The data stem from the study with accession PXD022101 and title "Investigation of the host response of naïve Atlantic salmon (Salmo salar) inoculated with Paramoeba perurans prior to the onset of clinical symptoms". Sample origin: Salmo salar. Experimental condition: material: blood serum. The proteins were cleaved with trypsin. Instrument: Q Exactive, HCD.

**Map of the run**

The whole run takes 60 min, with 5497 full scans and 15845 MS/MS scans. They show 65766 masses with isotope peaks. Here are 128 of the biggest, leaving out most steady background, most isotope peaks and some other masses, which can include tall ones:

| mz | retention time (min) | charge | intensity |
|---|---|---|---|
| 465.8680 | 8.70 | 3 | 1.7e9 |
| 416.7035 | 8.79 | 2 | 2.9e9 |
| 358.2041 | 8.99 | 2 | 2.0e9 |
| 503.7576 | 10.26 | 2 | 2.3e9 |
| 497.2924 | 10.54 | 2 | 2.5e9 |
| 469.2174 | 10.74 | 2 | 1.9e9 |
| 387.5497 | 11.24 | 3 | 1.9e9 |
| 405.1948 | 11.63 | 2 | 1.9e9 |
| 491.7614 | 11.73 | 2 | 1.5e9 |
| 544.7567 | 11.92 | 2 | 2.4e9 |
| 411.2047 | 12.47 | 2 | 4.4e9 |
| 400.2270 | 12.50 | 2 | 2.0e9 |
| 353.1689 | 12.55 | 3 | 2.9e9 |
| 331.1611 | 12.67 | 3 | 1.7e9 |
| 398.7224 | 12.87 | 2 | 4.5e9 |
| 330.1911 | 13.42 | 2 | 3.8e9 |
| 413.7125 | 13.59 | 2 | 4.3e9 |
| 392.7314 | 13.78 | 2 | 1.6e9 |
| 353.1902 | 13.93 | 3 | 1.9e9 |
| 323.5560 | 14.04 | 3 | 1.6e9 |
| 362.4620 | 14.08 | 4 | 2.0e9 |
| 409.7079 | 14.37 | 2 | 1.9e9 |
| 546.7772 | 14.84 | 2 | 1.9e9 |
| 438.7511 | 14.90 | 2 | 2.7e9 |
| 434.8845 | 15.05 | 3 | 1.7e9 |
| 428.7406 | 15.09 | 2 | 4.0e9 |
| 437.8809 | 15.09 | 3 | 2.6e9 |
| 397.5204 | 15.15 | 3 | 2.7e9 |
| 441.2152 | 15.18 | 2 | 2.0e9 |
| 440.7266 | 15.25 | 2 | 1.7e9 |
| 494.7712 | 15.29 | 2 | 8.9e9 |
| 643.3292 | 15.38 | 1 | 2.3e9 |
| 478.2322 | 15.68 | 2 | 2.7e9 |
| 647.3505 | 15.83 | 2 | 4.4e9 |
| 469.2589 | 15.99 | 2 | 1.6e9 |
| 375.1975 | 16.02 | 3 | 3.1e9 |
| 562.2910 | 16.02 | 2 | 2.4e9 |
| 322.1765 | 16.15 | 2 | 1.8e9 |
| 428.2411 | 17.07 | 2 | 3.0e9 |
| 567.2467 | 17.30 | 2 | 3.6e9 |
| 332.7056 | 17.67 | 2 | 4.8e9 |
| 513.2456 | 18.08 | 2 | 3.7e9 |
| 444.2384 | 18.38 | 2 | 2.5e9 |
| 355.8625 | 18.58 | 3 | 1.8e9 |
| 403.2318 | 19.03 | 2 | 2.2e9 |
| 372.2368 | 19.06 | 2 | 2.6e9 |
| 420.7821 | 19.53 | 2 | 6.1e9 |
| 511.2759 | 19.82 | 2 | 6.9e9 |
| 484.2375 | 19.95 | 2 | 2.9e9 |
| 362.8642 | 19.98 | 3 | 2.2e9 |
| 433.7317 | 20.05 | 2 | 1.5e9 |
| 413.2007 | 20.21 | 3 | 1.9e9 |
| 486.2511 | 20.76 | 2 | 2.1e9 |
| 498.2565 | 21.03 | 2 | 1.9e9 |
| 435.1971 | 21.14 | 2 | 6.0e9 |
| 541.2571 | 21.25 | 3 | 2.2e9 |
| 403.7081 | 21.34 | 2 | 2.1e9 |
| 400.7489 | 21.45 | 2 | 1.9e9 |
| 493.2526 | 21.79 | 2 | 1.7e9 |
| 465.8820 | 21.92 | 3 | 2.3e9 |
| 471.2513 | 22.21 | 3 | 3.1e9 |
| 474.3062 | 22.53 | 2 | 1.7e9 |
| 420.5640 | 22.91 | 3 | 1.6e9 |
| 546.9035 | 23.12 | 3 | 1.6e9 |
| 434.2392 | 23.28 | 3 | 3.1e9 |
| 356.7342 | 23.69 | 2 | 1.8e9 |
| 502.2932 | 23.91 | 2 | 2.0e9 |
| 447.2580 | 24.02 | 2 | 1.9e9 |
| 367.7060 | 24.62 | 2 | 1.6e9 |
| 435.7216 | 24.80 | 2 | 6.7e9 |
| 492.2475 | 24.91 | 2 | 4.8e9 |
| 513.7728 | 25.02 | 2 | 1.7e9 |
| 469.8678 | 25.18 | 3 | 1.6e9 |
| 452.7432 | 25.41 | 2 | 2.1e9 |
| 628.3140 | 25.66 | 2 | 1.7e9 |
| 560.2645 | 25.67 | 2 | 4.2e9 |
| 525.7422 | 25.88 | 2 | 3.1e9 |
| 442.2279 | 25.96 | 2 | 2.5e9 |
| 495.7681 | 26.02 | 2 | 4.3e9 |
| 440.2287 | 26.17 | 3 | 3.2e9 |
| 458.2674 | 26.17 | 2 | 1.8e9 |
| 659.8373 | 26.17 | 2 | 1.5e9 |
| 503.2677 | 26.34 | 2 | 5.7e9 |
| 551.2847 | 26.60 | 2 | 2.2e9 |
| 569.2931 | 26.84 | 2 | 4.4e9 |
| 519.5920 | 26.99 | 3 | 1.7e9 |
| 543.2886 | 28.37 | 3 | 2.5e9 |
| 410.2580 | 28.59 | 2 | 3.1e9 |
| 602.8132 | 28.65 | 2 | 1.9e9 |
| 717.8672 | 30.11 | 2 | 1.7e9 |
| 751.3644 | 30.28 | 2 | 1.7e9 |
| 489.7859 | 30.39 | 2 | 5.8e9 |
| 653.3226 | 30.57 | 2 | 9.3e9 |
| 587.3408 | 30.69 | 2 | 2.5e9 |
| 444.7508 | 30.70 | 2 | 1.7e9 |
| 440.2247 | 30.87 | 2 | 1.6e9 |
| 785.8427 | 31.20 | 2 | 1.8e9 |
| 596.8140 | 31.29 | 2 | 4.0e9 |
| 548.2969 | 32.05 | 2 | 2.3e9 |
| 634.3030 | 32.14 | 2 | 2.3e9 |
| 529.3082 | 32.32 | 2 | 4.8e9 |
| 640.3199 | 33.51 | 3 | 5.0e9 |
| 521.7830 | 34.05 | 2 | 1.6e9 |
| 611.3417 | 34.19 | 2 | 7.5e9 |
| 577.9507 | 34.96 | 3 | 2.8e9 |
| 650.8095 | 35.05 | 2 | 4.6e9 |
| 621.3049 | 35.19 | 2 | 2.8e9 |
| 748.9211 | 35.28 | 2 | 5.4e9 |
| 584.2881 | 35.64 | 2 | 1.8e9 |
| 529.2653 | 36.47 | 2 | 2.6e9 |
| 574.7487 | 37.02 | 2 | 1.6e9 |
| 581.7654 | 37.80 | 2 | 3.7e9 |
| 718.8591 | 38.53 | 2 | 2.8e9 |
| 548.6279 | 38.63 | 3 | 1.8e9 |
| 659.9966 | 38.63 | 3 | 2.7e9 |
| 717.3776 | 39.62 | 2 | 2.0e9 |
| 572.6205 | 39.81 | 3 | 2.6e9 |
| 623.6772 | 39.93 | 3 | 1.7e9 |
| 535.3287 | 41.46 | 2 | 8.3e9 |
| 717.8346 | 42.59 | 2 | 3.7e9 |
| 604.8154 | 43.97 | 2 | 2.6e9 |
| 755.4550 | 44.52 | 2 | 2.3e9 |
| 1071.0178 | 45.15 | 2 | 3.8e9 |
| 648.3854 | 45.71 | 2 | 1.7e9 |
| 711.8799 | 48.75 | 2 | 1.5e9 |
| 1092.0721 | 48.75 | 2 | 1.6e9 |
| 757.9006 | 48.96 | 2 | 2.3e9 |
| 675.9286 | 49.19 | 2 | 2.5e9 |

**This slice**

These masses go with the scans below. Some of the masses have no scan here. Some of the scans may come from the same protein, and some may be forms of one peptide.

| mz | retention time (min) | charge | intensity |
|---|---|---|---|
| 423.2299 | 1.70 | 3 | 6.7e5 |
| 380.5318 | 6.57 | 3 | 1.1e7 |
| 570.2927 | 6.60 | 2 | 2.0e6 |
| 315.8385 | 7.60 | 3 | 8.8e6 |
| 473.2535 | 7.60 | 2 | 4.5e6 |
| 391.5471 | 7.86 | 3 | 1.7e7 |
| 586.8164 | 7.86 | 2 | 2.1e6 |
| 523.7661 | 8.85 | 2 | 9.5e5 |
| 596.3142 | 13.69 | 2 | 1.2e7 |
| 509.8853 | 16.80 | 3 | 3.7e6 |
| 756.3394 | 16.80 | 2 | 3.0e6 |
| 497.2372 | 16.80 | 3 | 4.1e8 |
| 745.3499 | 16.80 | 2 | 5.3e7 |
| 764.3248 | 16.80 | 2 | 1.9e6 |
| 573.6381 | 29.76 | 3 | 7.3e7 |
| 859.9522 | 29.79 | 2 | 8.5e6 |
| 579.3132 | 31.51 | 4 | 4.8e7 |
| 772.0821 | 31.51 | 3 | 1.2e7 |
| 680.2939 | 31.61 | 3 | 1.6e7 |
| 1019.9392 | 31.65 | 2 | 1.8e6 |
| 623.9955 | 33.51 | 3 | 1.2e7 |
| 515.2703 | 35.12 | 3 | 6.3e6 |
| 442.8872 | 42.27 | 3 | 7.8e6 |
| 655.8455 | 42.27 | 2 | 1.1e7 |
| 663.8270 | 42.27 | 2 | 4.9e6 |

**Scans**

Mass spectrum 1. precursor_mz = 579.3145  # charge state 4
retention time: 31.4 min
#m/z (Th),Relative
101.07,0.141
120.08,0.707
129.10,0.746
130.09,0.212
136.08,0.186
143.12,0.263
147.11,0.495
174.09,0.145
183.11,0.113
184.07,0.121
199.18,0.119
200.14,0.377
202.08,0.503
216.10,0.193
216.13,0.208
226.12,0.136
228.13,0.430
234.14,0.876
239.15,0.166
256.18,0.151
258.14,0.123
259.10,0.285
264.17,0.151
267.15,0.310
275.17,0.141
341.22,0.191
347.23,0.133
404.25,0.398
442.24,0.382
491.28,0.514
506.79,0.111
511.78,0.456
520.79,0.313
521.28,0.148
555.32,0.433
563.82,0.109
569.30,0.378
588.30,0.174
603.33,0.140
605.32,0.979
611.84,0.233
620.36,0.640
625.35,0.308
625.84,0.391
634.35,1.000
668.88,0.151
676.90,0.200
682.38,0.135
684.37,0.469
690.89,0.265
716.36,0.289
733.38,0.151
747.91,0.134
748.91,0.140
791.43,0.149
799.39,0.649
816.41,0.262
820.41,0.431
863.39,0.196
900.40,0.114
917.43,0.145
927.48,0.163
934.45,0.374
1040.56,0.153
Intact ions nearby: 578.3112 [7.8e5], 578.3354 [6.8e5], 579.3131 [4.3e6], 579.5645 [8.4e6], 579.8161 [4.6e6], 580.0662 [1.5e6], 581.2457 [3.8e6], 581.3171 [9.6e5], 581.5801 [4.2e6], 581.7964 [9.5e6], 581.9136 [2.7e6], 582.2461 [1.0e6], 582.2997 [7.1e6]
Identified fragments: b11++ = 634.35 | y6 = 605.32 | y2 = 234.14 | y1-H2O = 129.10 | b2-NH3++ = 120.08 | b7 = 799.39 | y5 = 491.28 | internal-NS = 202.08 | y1 = 147.11 | b6 = 684.37 | b9-H2O++ = 511.78 | b5 = 555.32 | y8 = 820.41 | internal-IN = 228.13 | y4 = 404.25 | b11-NH3++ = 625.84 | b4 = 442.24 | b10-NH3++ = 569.30 | internal-IN-CO = 200.14 | y9 = 934.45 | b9++ = 520.79 | b11-H2O++ = 625.35 | y7-NH3 = 716.36 | internal-NSG = 259.10 | b12++ = 690.89 | y1-NH3 = 130.09 | y2-H2O = 216.13 | internal-SQ = 216.10 | internal-INL = 341.22 | y6-NH3 = 588.30 | b2-NH3 = 239.15 | b8 = 927.48 | b9 = 1040.56 | b2 = 256.18 | y7 = 733.38 | b14++ = 791.43 | internal-NS-CO = 174.09 | y9-NH3 = 917.43 | Q immonium = 101.07 | b12-NH3++ = 682.38 | b13++ = 747.91 | y3 = 347.23 | internal-SGI = 258.14 | internal-NS-H2O = 184.07
Peptide: VRGELEDKINLLNSQNSGISK 0.99

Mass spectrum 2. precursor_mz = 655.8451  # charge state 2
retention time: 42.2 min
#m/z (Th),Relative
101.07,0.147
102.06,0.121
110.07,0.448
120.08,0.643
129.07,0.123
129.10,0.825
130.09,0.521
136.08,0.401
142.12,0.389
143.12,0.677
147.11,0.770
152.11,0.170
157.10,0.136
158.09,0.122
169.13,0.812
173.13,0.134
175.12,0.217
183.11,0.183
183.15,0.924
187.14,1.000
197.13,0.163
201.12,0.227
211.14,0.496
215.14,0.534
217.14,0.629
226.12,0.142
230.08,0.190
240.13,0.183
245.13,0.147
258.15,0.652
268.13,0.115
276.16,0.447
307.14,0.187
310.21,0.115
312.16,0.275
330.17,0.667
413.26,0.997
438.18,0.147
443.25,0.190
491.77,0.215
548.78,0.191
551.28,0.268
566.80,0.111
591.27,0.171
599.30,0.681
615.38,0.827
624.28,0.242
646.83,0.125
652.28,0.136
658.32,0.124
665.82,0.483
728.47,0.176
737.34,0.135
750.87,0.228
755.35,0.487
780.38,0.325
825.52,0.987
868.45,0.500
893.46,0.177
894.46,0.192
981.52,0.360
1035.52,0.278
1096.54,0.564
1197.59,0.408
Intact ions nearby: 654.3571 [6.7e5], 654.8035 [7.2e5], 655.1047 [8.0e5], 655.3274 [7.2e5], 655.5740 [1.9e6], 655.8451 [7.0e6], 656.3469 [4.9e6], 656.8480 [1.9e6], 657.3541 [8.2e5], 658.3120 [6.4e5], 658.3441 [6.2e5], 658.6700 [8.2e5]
Identified fragments: a2 = 187.14 | y1-H2O = 129.10 | y1 = 147.11 | y10++ = 599.30 | b3 = 330.17 | y2-H2O = 258.15 | y9 = 1096.54 | b2 = 215.14 | y1-NH3 = 130.09 | y7 = 868.45 | y6 = 755.35 | y2 = 276.16 | y10 = 1197.59 | y8 = 981.52 | b9 = 1035.52 | b3-H2O = 312.16 | y9++ = 548.78 | b4 = 443.25 | b2-H2O = 197.13 | Q immonium = 101.07 | y6-H2O = 737.34 | precursor-H2O++ = 646.83 | E immonium = 102.06
Peptide: ITDLLSQLEEK with a sodium ion in place of a proton (+21.982 Da); the site is not settled 0.90

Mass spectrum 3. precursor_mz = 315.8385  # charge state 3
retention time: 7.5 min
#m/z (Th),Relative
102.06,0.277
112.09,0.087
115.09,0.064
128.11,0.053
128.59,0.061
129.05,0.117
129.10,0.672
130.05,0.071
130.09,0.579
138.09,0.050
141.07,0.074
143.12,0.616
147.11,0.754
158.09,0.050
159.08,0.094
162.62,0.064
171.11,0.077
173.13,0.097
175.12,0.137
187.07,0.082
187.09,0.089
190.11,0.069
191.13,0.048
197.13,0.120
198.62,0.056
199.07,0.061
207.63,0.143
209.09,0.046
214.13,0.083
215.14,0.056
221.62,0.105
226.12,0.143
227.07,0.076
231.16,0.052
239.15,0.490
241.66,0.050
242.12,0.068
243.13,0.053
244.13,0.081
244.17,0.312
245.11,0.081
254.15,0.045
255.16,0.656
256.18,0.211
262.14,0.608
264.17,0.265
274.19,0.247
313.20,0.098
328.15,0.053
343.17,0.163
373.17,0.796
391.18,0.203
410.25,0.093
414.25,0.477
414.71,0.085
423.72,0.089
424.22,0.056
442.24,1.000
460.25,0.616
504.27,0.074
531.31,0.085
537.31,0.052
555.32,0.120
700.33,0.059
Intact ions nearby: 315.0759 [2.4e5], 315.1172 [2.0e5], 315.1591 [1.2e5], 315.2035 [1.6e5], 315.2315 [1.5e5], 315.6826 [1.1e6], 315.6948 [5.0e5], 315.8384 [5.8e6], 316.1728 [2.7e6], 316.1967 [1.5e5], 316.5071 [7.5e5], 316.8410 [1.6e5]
Against scan 1, this peptide measures about 1368.74 Da lighter. Recurring here: that scan's b2, b4, b5 and y1.
Identified fragments: b4 = 442.24 | y3-H2O = 373.17 | y1 = 147.11 | y1-H2O = 129.10 | y2 = 262.14 | y1-NH3 = 130.09 | b2-NH3 = 239.15 | a4 = 414.25 | E immonium = 102.06 | b2 = 256.18 | y3 = 391.18 | internal-RGE = 343.17 | b5 = 555.32 | b4++ = 221.62 | b3 = 313.20 | internal-GE-CO = 159.08 | y7++ = 423.72 | y3-H2O++ = 187.09 | R-NH3 immonium = 112.09 | y7-H2O++ = 414.71 | internal-RG = 214.13 | internal-GE = 187.07 | y2-NH3 = 245.11 | y2-H2O = 244.13 | y4 = 504.27 | b2++ = 128.59 | internal-EL-CO = 215.14 | internal-EL = 243.13 | b5-H2O = 537.31
Peptide: VRGELEDK 0.99

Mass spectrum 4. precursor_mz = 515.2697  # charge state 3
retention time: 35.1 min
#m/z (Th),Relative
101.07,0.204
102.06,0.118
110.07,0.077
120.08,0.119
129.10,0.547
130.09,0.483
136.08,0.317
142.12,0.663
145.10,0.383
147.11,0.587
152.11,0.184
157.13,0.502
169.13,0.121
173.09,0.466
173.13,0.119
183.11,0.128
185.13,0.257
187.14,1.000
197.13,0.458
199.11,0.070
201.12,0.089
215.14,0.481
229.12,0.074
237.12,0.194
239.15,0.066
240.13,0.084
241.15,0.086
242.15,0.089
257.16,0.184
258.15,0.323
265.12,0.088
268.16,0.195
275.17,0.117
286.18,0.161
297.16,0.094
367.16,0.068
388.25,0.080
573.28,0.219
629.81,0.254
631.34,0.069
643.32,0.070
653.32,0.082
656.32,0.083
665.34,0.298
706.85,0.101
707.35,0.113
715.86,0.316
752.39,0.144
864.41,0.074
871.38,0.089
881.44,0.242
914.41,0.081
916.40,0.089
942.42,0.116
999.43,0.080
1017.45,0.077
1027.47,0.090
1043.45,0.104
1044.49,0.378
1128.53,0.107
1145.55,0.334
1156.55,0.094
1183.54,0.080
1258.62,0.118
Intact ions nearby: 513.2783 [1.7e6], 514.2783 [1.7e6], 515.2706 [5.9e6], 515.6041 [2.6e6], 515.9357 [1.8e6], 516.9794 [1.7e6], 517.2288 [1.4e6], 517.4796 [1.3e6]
Identified fragments: a2 = 187.14 | y1 = 147.11 | y1-H2O = 129.10 | internal-AL-CO = 157.13 | y1-NH3 = 130.09 | b2 = 215.14 | internal-TA = 173.09 | b2-H2O = 197.13 | internal-TA-CO = 145.10 | y8 = 1044.49 | y9 = 1145.55 | y2-NH3 = 258.15 | Y immonium = 136.08 | y12++ = 715.86 | y11++ = 665.34 | internal-AL = 185.13 | y10++ = 629.81 | y7 = 881.44 | y9++ = 573.28 | Q immonium = 101.07 | b3-H2O = 268.16 | internal-TY-CO = 237.12 | y2-H2O = 257.16 | b3 = 286.18 | y6 = 752.39 | E immonium = 102.06 | y10 = 1258.62 | y2 = 275.17 | y12-NH3++ = 707.35 | y9-NH3 = 1128.53 | y12-H2O++ = 706.85 | b10 = 1156.55 | y8-NH3 = 1027.47 | internal-LQ = 242.15 | internal-EV-CO = 201.12 | internal-TY = 265.12 | y11-H2O++ = 656.32 | y5 = 653.32 | y3 = 388.25 | internal-EV = 229.12 | y7-NH3 = 864.41
Peptide: ITALTYEVNELQK, carrying a sodium ion in place of a proton (+21.982 Da) at an undetermined site 0.90

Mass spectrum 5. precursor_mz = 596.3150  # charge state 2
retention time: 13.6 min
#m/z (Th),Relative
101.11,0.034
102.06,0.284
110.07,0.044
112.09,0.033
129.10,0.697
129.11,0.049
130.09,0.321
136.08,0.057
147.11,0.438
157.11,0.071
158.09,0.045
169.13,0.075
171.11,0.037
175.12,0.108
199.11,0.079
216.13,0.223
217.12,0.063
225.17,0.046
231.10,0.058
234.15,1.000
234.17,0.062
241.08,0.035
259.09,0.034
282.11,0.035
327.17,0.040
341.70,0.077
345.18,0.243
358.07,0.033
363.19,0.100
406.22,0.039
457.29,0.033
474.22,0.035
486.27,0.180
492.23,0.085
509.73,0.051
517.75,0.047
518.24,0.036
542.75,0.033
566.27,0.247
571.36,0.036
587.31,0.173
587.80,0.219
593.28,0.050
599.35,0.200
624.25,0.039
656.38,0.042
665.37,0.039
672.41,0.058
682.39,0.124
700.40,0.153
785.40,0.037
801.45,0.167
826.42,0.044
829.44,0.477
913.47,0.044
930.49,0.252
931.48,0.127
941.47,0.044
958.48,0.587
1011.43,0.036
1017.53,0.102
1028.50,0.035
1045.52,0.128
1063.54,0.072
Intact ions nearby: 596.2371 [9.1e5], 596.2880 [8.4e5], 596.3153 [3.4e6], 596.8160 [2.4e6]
Identified fragments: y2 = 234.15 | y1-H2O = 129.10 | b8 = 958.48 | b7 = 829.44 | y1 = 147.11 | y1-NH3 = 130.09 | E immonium = 102.06 | a8 = 930.49 | y3-H2O = 345.18 | y2-H2O = 216.13 | precursor-NH3++ = 587.80 | b5 = 599.35 | b4 = 486.27 | precursor-H2O++ = 587.31 | a7 = 801.45 | b6 = 700.40 | b9 = 1045.52 | b6-H2O = 682.39 | a9 = 1017.53 | y3 = 363.19 | y4 = 492.23 | b6-H2O++ = 341.70 | y2-NH3 = 217.12 | internal-TE = 231.10 | a6 = 672.41 | y5 = 593.28 | a1 = 129.11 | b8-NH3 = 941.47 | b7-H2O++ = 406.22 | a5 = 571.36 | internal-EE-H2O = 241.08 | y4-H2O = 474.22 | K immonium = 101.11 | internal-EE = 259.09 | R-NH3 immonium = 112.09
Peptide: RISELTEESK 0.99

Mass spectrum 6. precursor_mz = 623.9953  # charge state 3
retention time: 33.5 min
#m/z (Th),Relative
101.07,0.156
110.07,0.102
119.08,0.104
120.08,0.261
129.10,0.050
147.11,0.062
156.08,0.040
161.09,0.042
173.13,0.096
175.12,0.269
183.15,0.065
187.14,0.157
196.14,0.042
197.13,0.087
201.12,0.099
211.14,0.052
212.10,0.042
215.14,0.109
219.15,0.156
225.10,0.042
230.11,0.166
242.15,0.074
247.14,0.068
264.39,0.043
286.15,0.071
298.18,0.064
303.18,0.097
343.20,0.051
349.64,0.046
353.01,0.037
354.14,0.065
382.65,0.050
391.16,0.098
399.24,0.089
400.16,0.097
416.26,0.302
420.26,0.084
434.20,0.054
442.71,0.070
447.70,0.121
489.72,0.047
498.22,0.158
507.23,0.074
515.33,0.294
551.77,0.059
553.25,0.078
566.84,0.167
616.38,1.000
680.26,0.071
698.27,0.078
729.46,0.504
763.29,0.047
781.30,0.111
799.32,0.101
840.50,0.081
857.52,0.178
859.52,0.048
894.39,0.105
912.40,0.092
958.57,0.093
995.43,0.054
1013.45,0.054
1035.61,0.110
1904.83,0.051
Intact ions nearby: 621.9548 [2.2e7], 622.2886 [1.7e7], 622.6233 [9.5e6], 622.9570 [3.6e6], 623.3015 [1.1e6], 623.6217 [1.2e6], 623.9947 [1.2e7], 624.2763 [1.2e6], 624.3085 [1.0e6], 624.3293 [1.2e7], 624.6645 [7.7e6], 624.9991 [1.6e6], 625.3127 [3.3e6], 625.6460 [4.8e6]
Identified fragments: y5 = 616.38 | y6 = 729.46 | y3 = 416.26 | y4 = 515.33 | y1 = 175.12 | y7 = 857.52 | internal-TQ = 230.11 | b9-H2O++ = 498.22 | internal-TL-CO = 187.14 | Q immonium = 101.07 | b8-H2O++ = 447.70 | b7-H2O = 781.30 | internal-TL = 215.14 | b8-H2O = 894.39 | H immonium = 110.07 | b7 = 799.32 | internal-TV = 201.12 | b7-H2O++ = 391.16 | y2 = 303.18 | b7++ = 400.16 | internal-TV-CO = 173.13 | y8 = 958.57 | b8 = 912.40 | y3-NH3 = 399.24 | internal-TL-H2O = 197.13 | y7-H2O++ = 420.26 | y7-NH3 = 840.50 | b6 = 698.27 | b9++ = 507.23 | internal-QI = 242.15 | y2-NH3 = 286.15 | b6-H2O = 680.26 | b3 = 354.14 | b9-H2O = 995.43 | b9 = 1013.45 | internal-LTQ = 343.20 | b6++ = 349.64 | internal-HS = 225.10 | internal-TQ-H2O = 212.10
Peptide: TN[+0.9840]HSQETLTQITVLQR 0.90

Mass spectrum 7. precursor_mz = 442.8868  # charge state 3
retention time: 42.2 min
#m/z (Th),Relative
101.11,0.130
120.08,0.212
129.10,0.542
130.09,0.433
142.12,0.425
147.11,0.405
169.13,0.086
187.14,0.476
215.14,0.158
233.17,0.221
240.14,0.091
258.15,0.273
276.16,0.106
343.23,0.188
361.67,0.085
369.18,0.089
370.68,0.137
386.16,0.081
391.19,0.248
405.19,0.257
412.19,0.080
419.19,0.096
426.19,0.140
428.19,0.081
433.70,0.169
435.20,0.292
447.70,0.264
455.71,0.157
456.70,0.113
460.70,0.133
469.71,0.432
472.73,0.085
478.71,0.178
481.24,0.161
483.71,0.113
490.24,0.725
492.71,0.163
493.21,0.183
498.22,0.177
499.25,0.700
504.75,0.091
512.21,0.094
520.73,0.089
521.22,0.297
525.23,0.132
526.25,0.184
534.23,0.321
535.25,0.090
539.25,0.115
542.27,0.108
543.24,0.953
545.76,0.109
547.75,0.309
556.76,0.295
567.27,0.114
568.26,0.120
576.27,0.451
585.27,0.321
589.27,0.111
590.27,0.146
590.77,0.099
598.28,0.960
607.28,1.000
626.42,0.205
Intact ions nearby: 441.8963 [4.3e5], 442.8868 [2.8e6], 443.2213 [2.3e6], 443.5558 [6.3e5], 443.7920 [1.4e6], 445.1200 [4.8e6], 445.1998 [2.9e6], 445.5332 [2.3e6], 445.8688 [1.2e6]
Compared with scan 2, this peptide measures about 15.96 Da heavier. Shared peaks include that scan's b2, y1 and y2. Moved by the same mass, divided by the ion's charge: that scan's y9++ to 556.76, y10++ to 607.28.
Identified fragments: y10++ = 607.28 | y10-H2O++ = 598.28 | y8-H2O++ = 490.24 | y8++ = 499.25 | y1-H2O = 129.10 | a2 = 187.14 | y1-NH3 = 130.09 | y1 = 147.11 | y9-H2O++ = 547.75 | y9++ = 556.76 | y2-H2O = 258.15 | y10+++ = 405.19 | y7-H2O++ = 433.70 | b2 = 215.14 | K immonium = 101.11 | y2 = 276.16 | y6++ = 386.16
Peptide: ITDLLSQLEEK, carrying a calcium ion in place of two protons (+37.947 Da) at an undetermined site 0.90

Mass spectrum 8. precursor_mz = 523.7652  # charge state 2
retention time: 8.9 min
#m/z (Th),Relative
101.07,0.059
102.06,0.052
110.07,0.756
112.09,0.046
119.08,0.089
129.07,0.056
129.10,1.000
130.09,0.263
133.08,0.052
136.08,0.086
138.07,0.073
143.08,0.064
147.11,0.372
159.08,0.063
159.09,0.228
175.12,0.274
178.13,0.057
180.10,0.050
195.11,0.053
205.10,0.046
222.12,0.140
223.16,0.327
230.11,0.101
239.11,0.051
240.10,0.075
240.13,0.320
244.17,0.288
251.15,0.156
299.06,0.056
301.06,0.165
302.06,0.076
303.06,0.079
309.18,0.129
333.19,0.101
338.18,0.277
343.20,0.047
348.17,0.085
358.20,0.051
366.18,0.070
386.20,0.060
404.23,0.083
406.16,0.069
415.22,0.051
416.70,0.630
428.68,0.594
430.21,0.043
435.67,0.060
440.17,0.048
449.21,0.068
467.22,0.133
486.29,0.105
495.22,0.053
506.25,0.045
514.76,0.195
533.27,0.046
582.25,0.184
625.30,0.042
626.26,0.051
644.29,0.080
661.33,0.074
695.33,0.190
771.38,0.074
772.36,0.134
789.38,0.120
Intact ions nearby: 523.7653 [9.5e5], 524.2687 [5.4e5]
Identified fragments: y1-H2O = 129.10 | y1 = 147.11 | b2-H2O = 240.13 | y1-NH3 = 130.09 | W immonium = 159.09 | precursor-H2O++ = 514.76 | y6-NH3 = 772.36 | y6 = 789.38 | y2 = 333.19 | y3 = 404.23 | y5-NH3 = 644.29 | y6-H2O = 771.38 | y5 = 661.33 | b3 = 386.20 | Q immonium = 101.07 | a1 = 102.06 | a3 = 358.20 | b5-NH3 = 626.26 | y4 = 533.27 | b5-H2O = 625.30
Peptide: EKQQEAWK 0.99

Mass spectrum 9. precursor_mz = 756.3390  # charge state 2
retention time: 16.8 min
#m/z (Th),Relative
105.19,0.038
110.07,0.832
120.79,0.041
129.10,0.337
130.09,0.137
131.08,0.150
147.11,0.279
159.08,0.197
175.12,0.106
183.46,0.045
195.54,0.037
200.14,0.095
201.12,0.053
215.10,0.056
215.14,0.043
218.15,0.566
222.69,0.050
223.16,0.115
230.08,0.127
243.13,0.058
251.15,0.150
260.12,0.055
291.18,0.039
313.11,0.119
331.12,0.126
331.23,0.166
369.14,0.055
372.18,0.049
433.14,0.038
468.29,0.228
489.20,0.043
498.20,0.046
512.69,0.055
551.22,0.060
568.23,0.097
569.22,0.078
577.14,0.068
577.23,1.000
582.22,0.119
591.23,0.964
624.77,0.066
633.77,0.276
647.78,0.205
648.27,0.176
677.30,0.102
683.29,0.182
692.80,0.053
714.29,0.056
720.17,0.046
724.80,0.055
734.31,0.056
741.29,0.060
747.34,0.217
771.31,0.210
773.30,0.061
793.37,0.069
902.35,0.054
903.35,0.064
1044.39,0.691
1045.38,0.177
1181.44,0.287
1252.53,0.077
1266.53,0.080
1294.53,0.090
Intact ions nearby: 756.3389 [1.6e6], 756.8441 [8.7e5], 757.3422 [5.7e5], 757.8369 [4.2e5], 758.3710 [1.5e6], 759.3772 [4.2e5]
Identified fragments: b11++ = 591.23 | H immonium = 110.07 | b10 = 1044.39 | y2 = 218.15 | y1-H2O = 129.10 | b11 = 1181.44 | y1 = 147.11 | y4 = 468.29 | precursor-H2O++ = 747.34 | b12++ = 647.78 | b2 = 159.08 | b13++ = 683.29 | y3 = 331.23 | a2 = 131.08 | internal-HI = 251.15 | y1-NH3 = 130.09 | b11-H2O++ = 582.22 | internal-HI-CO = 223.16 | y12++ = 677.30 | y2-H2O = 200.14 | b12 = 1294.53 | a12 = 1266.53 | b7 = 741.29 | b3 = 260.12 | y2-NH3 = 201.12
Peptide: SATC[+57.0215]GLETSDHIAK with a sodium ion in place of a proton (+21.982 Da) (unlocalised) 0.90

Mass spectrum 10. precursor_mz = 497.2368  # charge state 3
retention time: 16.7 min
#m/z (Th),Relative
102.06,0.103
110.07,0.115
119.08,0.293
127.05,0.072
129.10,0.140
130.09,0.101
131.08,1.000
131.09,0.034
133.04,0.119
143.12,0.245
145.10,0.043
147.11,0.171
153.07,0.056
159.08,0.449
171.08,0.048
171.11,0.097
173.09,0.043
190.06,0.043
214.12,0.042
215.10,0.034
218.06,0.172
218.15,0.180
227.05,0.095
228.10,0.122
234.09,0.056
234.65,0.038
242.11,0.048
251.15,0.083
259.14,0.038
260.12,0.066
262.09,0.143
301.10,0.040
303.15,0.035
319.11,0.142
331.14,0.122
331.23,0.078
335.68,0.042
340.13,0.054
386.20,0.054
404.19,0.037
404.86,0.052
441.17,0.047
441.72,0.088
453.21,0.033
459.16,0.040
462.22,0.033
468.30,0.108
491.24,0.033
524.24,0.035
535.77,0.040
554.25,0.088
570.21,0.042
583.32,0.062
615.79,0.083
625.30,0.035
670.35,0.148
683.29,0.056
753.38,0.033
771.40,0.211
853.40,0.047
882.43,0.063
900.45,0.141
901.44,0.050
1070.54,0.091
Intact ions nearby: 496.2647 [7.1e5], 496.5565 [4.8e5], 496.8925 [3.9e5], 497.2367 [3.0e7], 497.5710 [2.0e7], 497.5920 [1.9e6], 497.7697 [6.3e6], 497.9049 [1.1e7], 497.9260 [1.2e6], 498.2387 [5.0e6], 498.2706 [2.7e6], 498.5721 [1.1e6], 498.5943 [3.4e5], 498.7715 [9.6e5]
Relative to scan 9, this peptide measures about 21.97 Da lighter. Recurring here: that scan's b2, b3, y1, y2, y3 and y4.
Identified fragments: a2 = 131.08 | b2 = 159.08 | internal-GL-CO = 143.12 | y7 = 771.40 | y2 = 218.15 | internal-C[+57.0215]G = 218.06 | y1 = 147.11 | y6 = 670.35 | internal-TC[+57.0215] = 262.09 | internal-TC[+57.0215]G = 319.11 | y8 = 900.45 | y1-H2O = 129.10 | internal-C[+57.0215]GL = 331.14 | C(cam) immonium = 133.04 | H immonium = 110.07 | y4 = 468.30 | E immonium = 102.06 | y1-NH3 = 130.09 | internal-GL = 171.11 | y10 = 1070.54 | y8-H2O++ = 441.72 | internal-HI = 251.15 | y11++ = 615.79 | y3 = 331.23 | b3 = 260.12 | y8-H2O = 882.43 | y5 = 583.32 | internal-TC[+57.0215]-CO = 234.09 | y7++ = 386.20 | internal-SDH = 340.13 | b3-H2O = 242.11 | internal-TSDH = 441.17 | internal-C[+57.0215]G-CO = 190.06 | internal-AT = 173.09 | internal-AT-CO = 145.10 | y6++ = 335.68 | y10++ = 535.77 | internal-TC[+57.0215]G-H2O = 301.10 | b5-H2O = 459.16 | y4++ = 234.65 | y7-H2O = 753.38 | precursor-H2O+++ = 491.24 | internal-SDHI = 453.21
Peptide: SATC[+57.0215]GLETSDHIAK 0.99

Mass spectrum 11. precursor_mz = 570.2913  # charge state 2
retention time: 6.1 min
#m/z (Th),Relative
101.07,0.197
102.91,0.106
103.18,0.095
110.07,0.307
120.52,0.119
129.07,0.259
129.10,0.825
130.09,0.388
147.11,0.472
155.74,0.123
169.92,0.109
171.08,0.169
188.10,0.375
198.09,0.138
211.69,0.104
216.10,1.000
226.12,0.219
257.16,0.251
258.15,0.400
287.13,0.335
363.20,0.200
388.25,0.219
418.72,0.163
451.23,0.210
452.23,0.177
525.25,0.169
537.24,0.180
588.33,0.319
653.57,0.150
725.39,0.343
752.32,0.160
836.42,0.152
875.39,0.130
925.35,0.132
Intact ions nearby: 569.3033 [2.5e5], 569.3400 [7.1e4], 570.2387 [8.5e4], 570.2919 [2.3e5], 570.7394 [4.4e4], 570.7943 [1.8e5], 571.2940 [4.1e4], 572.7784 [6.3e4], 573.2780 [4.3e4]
Identified fragments: b2 = 216.10 | y1-H2O = 129.10 | y1 = 147.11 | y2-NH3 = 258.15 | y1-NH3 = 130.09 | a2 = 188.10 | y6 = 725.39 | b3 = 287.13 | y5 = 588.33 | H immonium = 110.07 | y2-H2O = 257.16 | y3 = 388.25 | internal-HAEL = 451.23 | y6++ = 363.20 | Q immonium = 101.07 | y7-NH3++ = 418.72 | b7 = 752.32 | y7-NH3 = 836.42 | b2-H2O = 198.09
Peptide: TNAQHAELQK 0.99

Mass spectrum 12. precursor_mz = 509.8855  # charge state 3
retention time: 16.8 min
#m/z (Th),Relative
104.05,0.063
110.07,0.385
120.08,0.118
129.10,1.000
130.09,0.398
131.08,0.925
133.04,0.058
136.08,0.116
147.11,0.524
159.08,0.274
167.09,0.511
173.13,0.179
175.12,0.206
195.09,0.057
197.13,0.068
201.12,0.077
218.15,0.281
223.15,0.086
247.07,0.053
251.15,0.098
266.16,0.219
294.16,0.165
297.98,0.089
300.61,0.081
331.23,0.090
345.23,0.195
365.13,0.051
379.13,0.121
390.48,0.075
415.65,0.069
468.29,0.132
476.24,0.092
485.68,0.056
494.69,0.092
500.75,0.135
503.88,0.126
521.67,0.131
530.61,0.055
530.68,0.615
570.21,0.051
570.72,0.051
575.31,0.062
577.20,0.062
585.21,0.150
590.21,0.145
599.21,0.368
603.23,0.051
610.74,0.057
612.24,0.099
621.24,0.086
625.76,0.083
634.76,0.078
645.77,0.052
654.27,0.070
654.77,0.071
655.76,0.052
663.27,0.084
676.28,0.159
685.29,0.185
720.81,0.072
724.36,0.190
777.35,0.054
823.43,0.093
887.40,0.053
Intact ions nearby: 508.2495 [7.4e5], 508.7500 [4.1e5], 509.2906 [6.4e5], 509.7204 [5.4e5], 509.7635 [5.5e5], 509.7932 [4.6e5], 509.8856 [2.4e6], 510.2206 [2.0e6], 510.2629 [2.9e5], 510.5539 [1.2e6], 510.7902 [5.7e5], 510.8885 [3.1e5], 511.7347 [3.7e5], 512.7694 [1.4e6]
Relative to scan 10, this peptide measures about 37.95 Da heavier. Shared peaks include scan 10's b2, y1, y2, y3 and y4. Moved by the same mass, divided by the ion's charge: that scan's y11++ to 634.76.
Identified fragments: y1-H2O = 129.10 | a2 = 131.08 | y1 = 147.11 | y1-NH3 = 130.09 | H immonium = 110.07 | b11++ = 599.21 | y2 = 218.15 | b2 = 159.08 | y12++ = 685.29 | y12-H2O++ = 676.28 | b11-H2O++ = 590.21 | y4 = 468.29 | precursor-H2O+++ = 503.88 | internal-HI = 251.15 | y3 = 331.23 | internal-HI-CO = 223.15 | y11-H2O++ = 625.76 | y11++ = 634.76 | y2-NH3 = 201.12 | y13++ = 720.81 | C(cam) immonium = 133.04 | b12++ = 655.76
Peptide: SATC[+57.0215]GLETSDHIAK with a calcium ion in place of two protons (+37.947 Da) (unlocalised) 0.90

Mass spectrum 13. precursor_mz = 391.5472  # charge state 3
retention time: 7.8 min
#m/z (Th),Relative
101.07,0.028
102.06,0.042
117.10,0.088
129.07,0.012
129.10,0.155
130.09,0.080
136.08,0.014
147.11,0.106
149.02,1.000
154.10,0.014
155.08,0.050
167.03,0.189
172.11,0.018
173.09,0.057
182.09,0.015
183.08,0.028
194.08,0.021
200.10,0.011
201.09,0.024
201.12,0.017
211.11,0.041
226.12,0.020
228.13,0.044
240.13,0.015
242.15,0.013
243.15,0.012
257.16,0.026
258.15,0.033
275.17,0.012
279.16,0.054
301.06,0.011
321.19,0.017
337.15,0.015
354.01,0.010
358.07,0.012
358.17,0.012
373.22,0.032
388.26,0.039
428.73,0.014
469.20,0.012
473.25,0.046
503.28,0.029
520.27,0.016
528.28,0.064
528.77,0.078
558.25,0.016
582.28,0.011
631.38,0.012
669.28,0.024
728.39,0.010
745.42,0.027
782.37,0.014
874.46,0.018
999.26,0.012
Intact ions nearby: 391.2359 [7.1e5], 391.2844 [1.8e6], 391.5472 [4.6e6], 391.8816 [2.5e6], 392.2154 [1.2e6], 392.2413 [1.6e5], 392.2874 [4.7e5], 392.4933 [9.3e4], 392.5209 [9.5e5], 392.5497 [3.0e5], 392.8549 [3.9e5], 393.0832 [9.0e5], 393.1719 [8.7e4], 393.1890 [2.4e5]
Identified fragments: y1-H2O = 129.10 | y1 = 147.11 | y1-NH3 = 130.09 | y9-NH3++ = 528.77 | y9-H2O++ = 528.28 | y8++ = 473.25 | b2 = 228.13 | E immonium = 102.06 | b2-NH3 = 211.11 | y3 = 388.26 | y2-NH3 = 258.15 | y6++ = 373.22 | y4 = 503.28 | Q immonium = 101.07 | y6 = 745.42 | y2-H2O = 257.16 | y7 = 874.46 | y7-H2O++ = 428.73 | internal-NKD = 358.17 | y2 = 275.17 | y5 = 631.38 | y6-NH3 = 728.39
Peptide: VQAENKDLQK 0.99

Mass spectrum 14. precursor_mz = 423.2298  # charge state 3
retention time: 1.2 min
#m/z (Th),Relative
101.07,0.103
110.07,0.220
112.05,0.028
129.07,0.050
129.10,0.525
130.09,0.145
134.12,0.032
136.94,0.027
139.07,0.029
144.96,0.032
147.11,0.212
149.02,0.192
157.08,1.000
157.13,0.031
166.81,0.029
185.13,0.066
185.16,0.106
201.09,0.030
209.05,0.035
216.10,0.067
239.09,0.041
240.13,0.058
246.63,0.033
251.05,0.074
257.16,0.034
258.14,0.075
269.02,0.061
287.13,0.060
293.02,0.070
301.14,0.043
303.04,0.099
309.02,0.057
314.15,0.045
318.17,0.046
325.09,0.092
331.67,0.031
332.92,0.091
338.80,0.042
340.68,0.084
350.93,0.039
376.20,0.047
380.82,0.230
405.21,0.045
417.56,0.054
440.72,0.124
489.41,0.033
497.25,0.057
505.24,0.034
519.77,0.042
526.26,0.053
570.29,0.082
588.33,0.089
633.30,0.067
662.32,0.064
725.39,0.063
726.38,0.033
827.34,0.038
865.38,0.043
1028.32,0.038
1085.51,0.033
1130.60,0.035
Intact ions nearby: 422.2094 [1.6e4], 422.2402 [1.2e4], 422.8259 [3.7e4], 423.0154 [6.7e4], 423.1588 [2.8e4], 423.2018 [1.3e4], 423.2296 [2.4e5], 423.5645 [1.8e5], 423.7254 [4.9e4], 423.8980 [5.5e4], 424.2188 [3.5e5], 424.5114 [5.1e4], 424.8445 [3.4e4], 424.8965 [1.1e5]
Compared with scan 11, this peptide measures about 128.10 Da heavier. Recurring here: that scan's y1, y5 and y6.
Identified fragments: y1-H2O = 129.10 | H immonium = 110.07 | y1 = 147.11 | y1-NH3 = 130.09 | b8++ = 440.72 | Q immonium = 101.07 | y5 = 588.33 | b6++ = 340.68 | y10++ = 570.29 | y2-NH3 = 258.14 | y6 = 725.39 | internal-TNA = 287.13 | b9++ = 497.25 | precursor-NH3+++ = 417.56 | b5-NH3 = 526.26 | b7++ = 376.20 | internal-NAQ = 314.15 | y9++ = 519.77 | y2-H2O = 257.16 | b6-H2O++ = 331.67
Peptide: KTNAQHAELQK 0.99

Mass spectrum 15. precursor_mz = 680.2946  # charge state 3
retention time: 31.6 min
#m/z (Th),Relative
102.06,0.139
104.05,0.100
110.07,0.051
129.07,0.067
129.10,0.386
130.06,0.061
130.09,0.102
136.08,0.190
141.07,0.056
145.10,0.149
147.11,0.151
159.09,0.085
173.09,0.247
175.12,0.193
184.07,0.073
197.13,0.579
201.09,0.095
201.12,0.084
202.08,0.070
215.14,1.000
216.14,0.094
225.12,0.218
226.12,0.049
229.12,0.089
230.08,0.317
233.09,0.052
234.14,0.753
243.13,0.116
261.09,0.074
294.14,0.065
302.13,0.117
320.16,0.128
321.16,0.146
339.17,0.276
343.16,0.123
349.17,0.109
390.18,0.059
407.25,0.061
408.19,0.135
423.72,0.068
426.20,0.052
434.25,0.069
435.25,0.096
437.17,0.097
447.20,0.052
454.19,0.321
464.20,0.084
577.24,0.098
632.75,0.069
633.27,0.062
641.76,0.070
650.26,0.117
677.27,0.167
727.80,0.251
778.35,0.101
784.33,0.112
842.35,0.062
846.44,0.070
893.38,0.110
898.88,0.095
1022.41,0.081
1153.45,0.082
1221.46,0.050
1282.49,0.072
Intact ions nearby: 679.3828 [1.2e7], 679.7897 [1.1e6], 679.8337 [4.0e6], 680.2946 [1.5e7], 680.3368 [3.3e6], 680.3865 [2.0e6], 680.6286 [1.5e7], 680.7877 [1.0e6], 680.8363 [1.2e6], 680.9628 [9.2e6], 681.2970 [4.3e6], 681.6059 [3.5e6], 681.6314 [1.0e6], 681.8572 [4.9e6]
Identified fragments: a2 = 215.14 | y2 = 234.14 | y1-H2O = 129.10 | b4-H2O = 454.19 | internal-ND = 230.08 | b3-H2O = 339.17 | y13++ = 727.80 | internal-TA = 173.09 | b2-H2O = 225.12 | y12++ = 677.27 | y1 = 147.11 | internal-TA-CO = 145.10 | a1 = 102.06 | internal-LND = 343.16 | internal-TAE = 302.13 | y6 = 650.26 | b2 = 243.13 | y14++ = 784.33 | y8 = 893.38 | y3 = 349.17 | y1-NH3 = 130.09 | y7 = 778.35 | M immonium = 104.05 | y10++ = 577.24 | internal-AE = 201.09 | y16++ = 898.88 | internal-DL = 229.12 | internal-DL-CO = 201.12 | y4 = 464.20 | y10 = 1153.45 | y9 = 1022.41 | internal-EM = 261.09 | y11 = 1282.49 | y11++ = 641.76 | internal-ND-CO = 202.08 | y11-H2O++ = 632.75 | y8++ = 447.20 | internal-EM-CO = 233.09
Peptide: ELNDLTAEMEDKADDDSK 0.99

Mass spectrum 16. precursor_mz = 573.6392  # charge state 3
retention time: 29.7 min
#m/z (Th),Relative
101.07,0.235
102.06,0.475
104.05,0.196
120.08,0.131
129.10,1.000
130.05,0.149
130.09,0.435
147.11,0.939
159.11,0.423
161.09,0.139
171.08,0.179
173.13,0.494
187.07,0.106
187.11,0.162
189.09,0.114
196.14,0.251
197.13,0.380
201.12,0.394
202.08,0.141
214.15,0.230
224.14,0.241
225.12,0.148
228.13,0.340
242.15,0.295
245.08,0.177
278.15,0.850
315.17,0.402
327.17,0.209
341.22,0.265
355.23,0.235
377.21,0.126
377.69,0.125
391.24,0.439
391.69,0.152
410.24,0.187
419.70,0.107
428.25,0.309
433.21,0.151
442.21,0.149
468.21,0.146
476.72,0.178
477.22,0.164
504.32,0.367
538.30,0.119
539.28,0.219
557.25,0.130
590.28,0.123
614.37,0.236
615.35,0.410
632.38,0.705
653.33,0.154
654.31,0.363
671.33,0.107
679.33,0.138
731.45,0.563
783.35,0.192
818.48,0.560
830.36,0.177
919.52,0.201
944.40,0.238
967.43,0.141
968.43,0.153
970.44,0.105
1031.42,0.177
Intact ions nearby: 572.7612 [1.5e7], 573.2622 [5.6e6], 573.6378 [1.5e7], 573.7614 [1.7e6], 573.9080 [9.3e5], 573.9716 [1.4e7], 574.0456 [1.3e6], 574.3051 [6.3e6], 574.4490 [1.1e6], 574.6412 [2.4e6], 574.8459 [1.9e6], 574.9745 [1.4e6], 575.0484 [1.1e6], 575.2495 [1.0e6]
Identified fragments: y1-H2O = 129.10 | y1 = 147.11 | y2 = 278.15 | y5 = 632.38 | y6 = 731.45 | y7 = 818.48 | E immonium = 102.06 | y3 = 391.24 | y1-NH3 = 130.09 | internal-SV-CO = 159.11 | y5-NH3 = 615.35 | internal-KGE = 315.17 | y4 = 504.32 | b6-NH3 = 654.31 | internal-VQ = 228.13 | internal-LKGE = 428.25 | b2 = 242.15 | internal-VQL = 341.22 | b2-H2O = 224.14 | a1 = 101.07 | internal-QLI = 355.23 | a2 = 214.15 | b5-NH3 = 539.28 | b6-H2O++ = 327.17 | y8 = 919.52 | M immonium = 104.05 | b7-NH3 = 783.35 | b4-NH3 = 410.24 | internal-TS-H2O = 171.08 | internal-ED = 245.08 | internal-SV = 187.11 | b6-H2O = 653.33 | b7-H2O++ = 391.69 | b8-H2O++ = 442.21 | b2-NH3 = 225.12 | internal-TS-CO = 161.09 | b5-H2O = 538.30 | internal-TS = 189.09 | b6 = 671.33 | internal-GE = 187.07 | b9-H2O = 970.44
Peptide: QLKGEDETSVQLIMK 0.99

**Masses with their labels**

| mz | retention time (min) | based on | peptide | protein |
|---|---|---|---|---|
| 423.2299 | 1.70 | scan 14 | KTNAQHAELQK | Leucine-rich repeat-containing protein DDB_G0290503 isoform X1 (A0ABM3CUI0) |
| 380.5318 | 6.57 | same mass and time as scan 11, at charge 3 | TNAQHAELQK | Leucine-rich repeat-containing protein DDB_G0290503 isoform X1 (A0ABM3CUI0) |
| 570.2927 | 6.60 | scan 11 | TNAQHAELQK | Leucine-rich repeat-containing protein DDB_G0290503 isoform X1 (A0ABM3CUI0) |
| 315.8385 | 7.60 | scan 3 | VRGELEDK | Leucine-rich repeat-containing protein DDB_G0290503 isoform X1 (A0ABM3CUI0) |
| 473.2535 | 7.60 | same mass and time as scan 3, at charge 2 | VRGELEDK | Leucine-rich repeat-containing protein DDB_G0290503 isoform X1 (A0ABM3CUI0) |
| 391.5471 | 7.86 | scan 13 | VQAENKDLQK | Leucine-rich repeat-containing protein DDB_G0290503 isoform X1 (A0ABM3CUI0) |
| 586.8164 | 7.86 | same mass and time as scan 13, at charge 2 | VQAENKDLQK | Leucine-rich repeat-containing protein DDB_G0290503 isoform X1 (A0ABM3CUI0) |
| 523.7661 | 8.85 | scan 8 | EKQQEAWK | Leucine-rich repeat-containing protein DDB_G0290503 isoform X1 (A0ABM3CUI0) |
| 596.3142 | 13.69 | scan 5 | RISELTEESK | Leucine-rich repeat-containing protein DDB_G0290503 isoform X1 (A0ABM3CUI0) |
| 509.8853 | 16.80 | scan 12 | SATC[+57.0215]GLETSDHIAK plus a calcium ion in place of two protons (+37.947 Da), site not determined | Leucine-rich repeat-containing protein DDB_G0290503 isoform X1 (A0ABM3CUI0) |
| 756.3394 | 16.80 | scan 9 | SATC[+57.0215]GLETSDHIAK plus a sodium ion in place of a proton (+21.982 Da), site not determined | Leucine-rich repeat-containing protein DDB_G0290503 isoform X1 (A0ABM3CUI0) |
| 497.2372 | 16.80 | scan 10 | SATC[+57.0215]GLETSDHIAK | Leucine-rich repeat-containing protein DDB_G0290503 isoform X1 (A0ABM3CUI0) |
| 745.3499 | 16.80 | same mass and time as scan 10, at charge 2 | SATC[+57.0215]GLETSDHIAK | Leucine-rich repeat-containing protein DDB_G0290503 isoform X1 (A0ABM3CUI0) |
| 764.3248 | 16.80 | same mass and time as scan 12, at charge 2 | SATC[+57.0215]GLETSDHIAK with a calcium ion in place of two protons (+37.947 Da); the site is not settled | Leucine-rich repeat-containing protein DDB_G0290503 isoform X1 (A0ABM3CUI0) |
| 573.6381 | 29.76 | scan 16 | QLKGEDETSVQLIMK | Leucine-rich repeat-containing protein DDB_G0290503 isoform X1 (A0ABM3CUI0) |
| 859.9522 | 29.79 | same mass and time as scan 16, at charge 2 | QLKGEDETSVQLIMK | Leucine-rich repeat-containing protein DDB_G0290503 isoform X1 (A0ABM3CUI0) |
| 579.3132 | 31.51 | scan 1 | VRGELEDKINLLNSQNSGISK | Leucine-rich repeat-containing protein DDB_G0290503 isoform X1 (A0ABM3CUI0) |
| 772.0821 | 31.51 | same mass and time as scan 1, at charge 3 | VRGELEDKINLLNSQNSGISK | Leucine-rich repeat-containing protein DDB_G0290503 isoform X1 (A0ABM3CUI0) |
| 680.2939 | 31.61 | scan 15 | ELNDLTAEMEDKADDDSK | Leucine-rich repeat-containing protein DDB_G0290503 isoform X1 (A0ABM3CUI0) |
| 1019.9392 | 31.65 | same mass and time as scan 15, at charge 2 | ELNDLTAEMEDKADDDSK | Leucine-rich repeat-containing protein DDB_G0290503 isoform X1 (A0ABM3CUI0) |
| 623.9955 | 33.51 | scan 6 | TN[+0.9840]HSQETLTQITVLQR | Leucine-rich repeat-containing protein DDB_G0290503 isoform X1 (A0ABM3CUI0) |
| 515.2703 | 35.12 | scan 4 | ITALTYEVNELQK, carrying a sodium ion in place of a proton (+21.982 Da) at an undetermined site | Leucine-rich repeat-containing protein DDB_G0290503 isoform X1 (A0ABM3CUI0) |
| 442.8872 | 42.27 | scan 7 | ITDLLSQLEEK plus a calcium ion in place of two protons (+37.947 Da), site not determined | Leucine-rich repeat-containing protein DDB_G0290503 isoform X1 (A0ABM3CUI0) |
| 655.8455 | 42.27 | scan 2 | ITDLLSQLEEK + a sodium ion in place of a proton (+21.982 Da) (site open) | Leucine-rich repeat-containing protein DDB_G0290503 isoform X1 (A0ABM3CUI0) |
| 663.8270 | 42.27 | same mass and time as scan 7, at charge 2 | ITDLLSQLEEK and a calcium ion in place of two protons (+37.947 Da), position not fixed by the fragments | Leucine-rich repeat-containing protein DDB_G0290503 isoform X1 (A0ABM3CUI0) |

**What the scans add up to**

- Scans 1, 2, 3, 4, 5, 6, 7, 8, 9, 10, 11, 12, 13, 14, 15 and 16: 13 peptides of Leucine-rich repeat-containing protein DDB_G0290503 isoform X1 (LOC106569441, A0ABM3CUI0). These scans cover residues 127-140, 166-178, 189-199, 236-251, 289-298, 355-365, 371-378, 380-394, 437-446, 465-485 and 576-593 of its 2322 residues.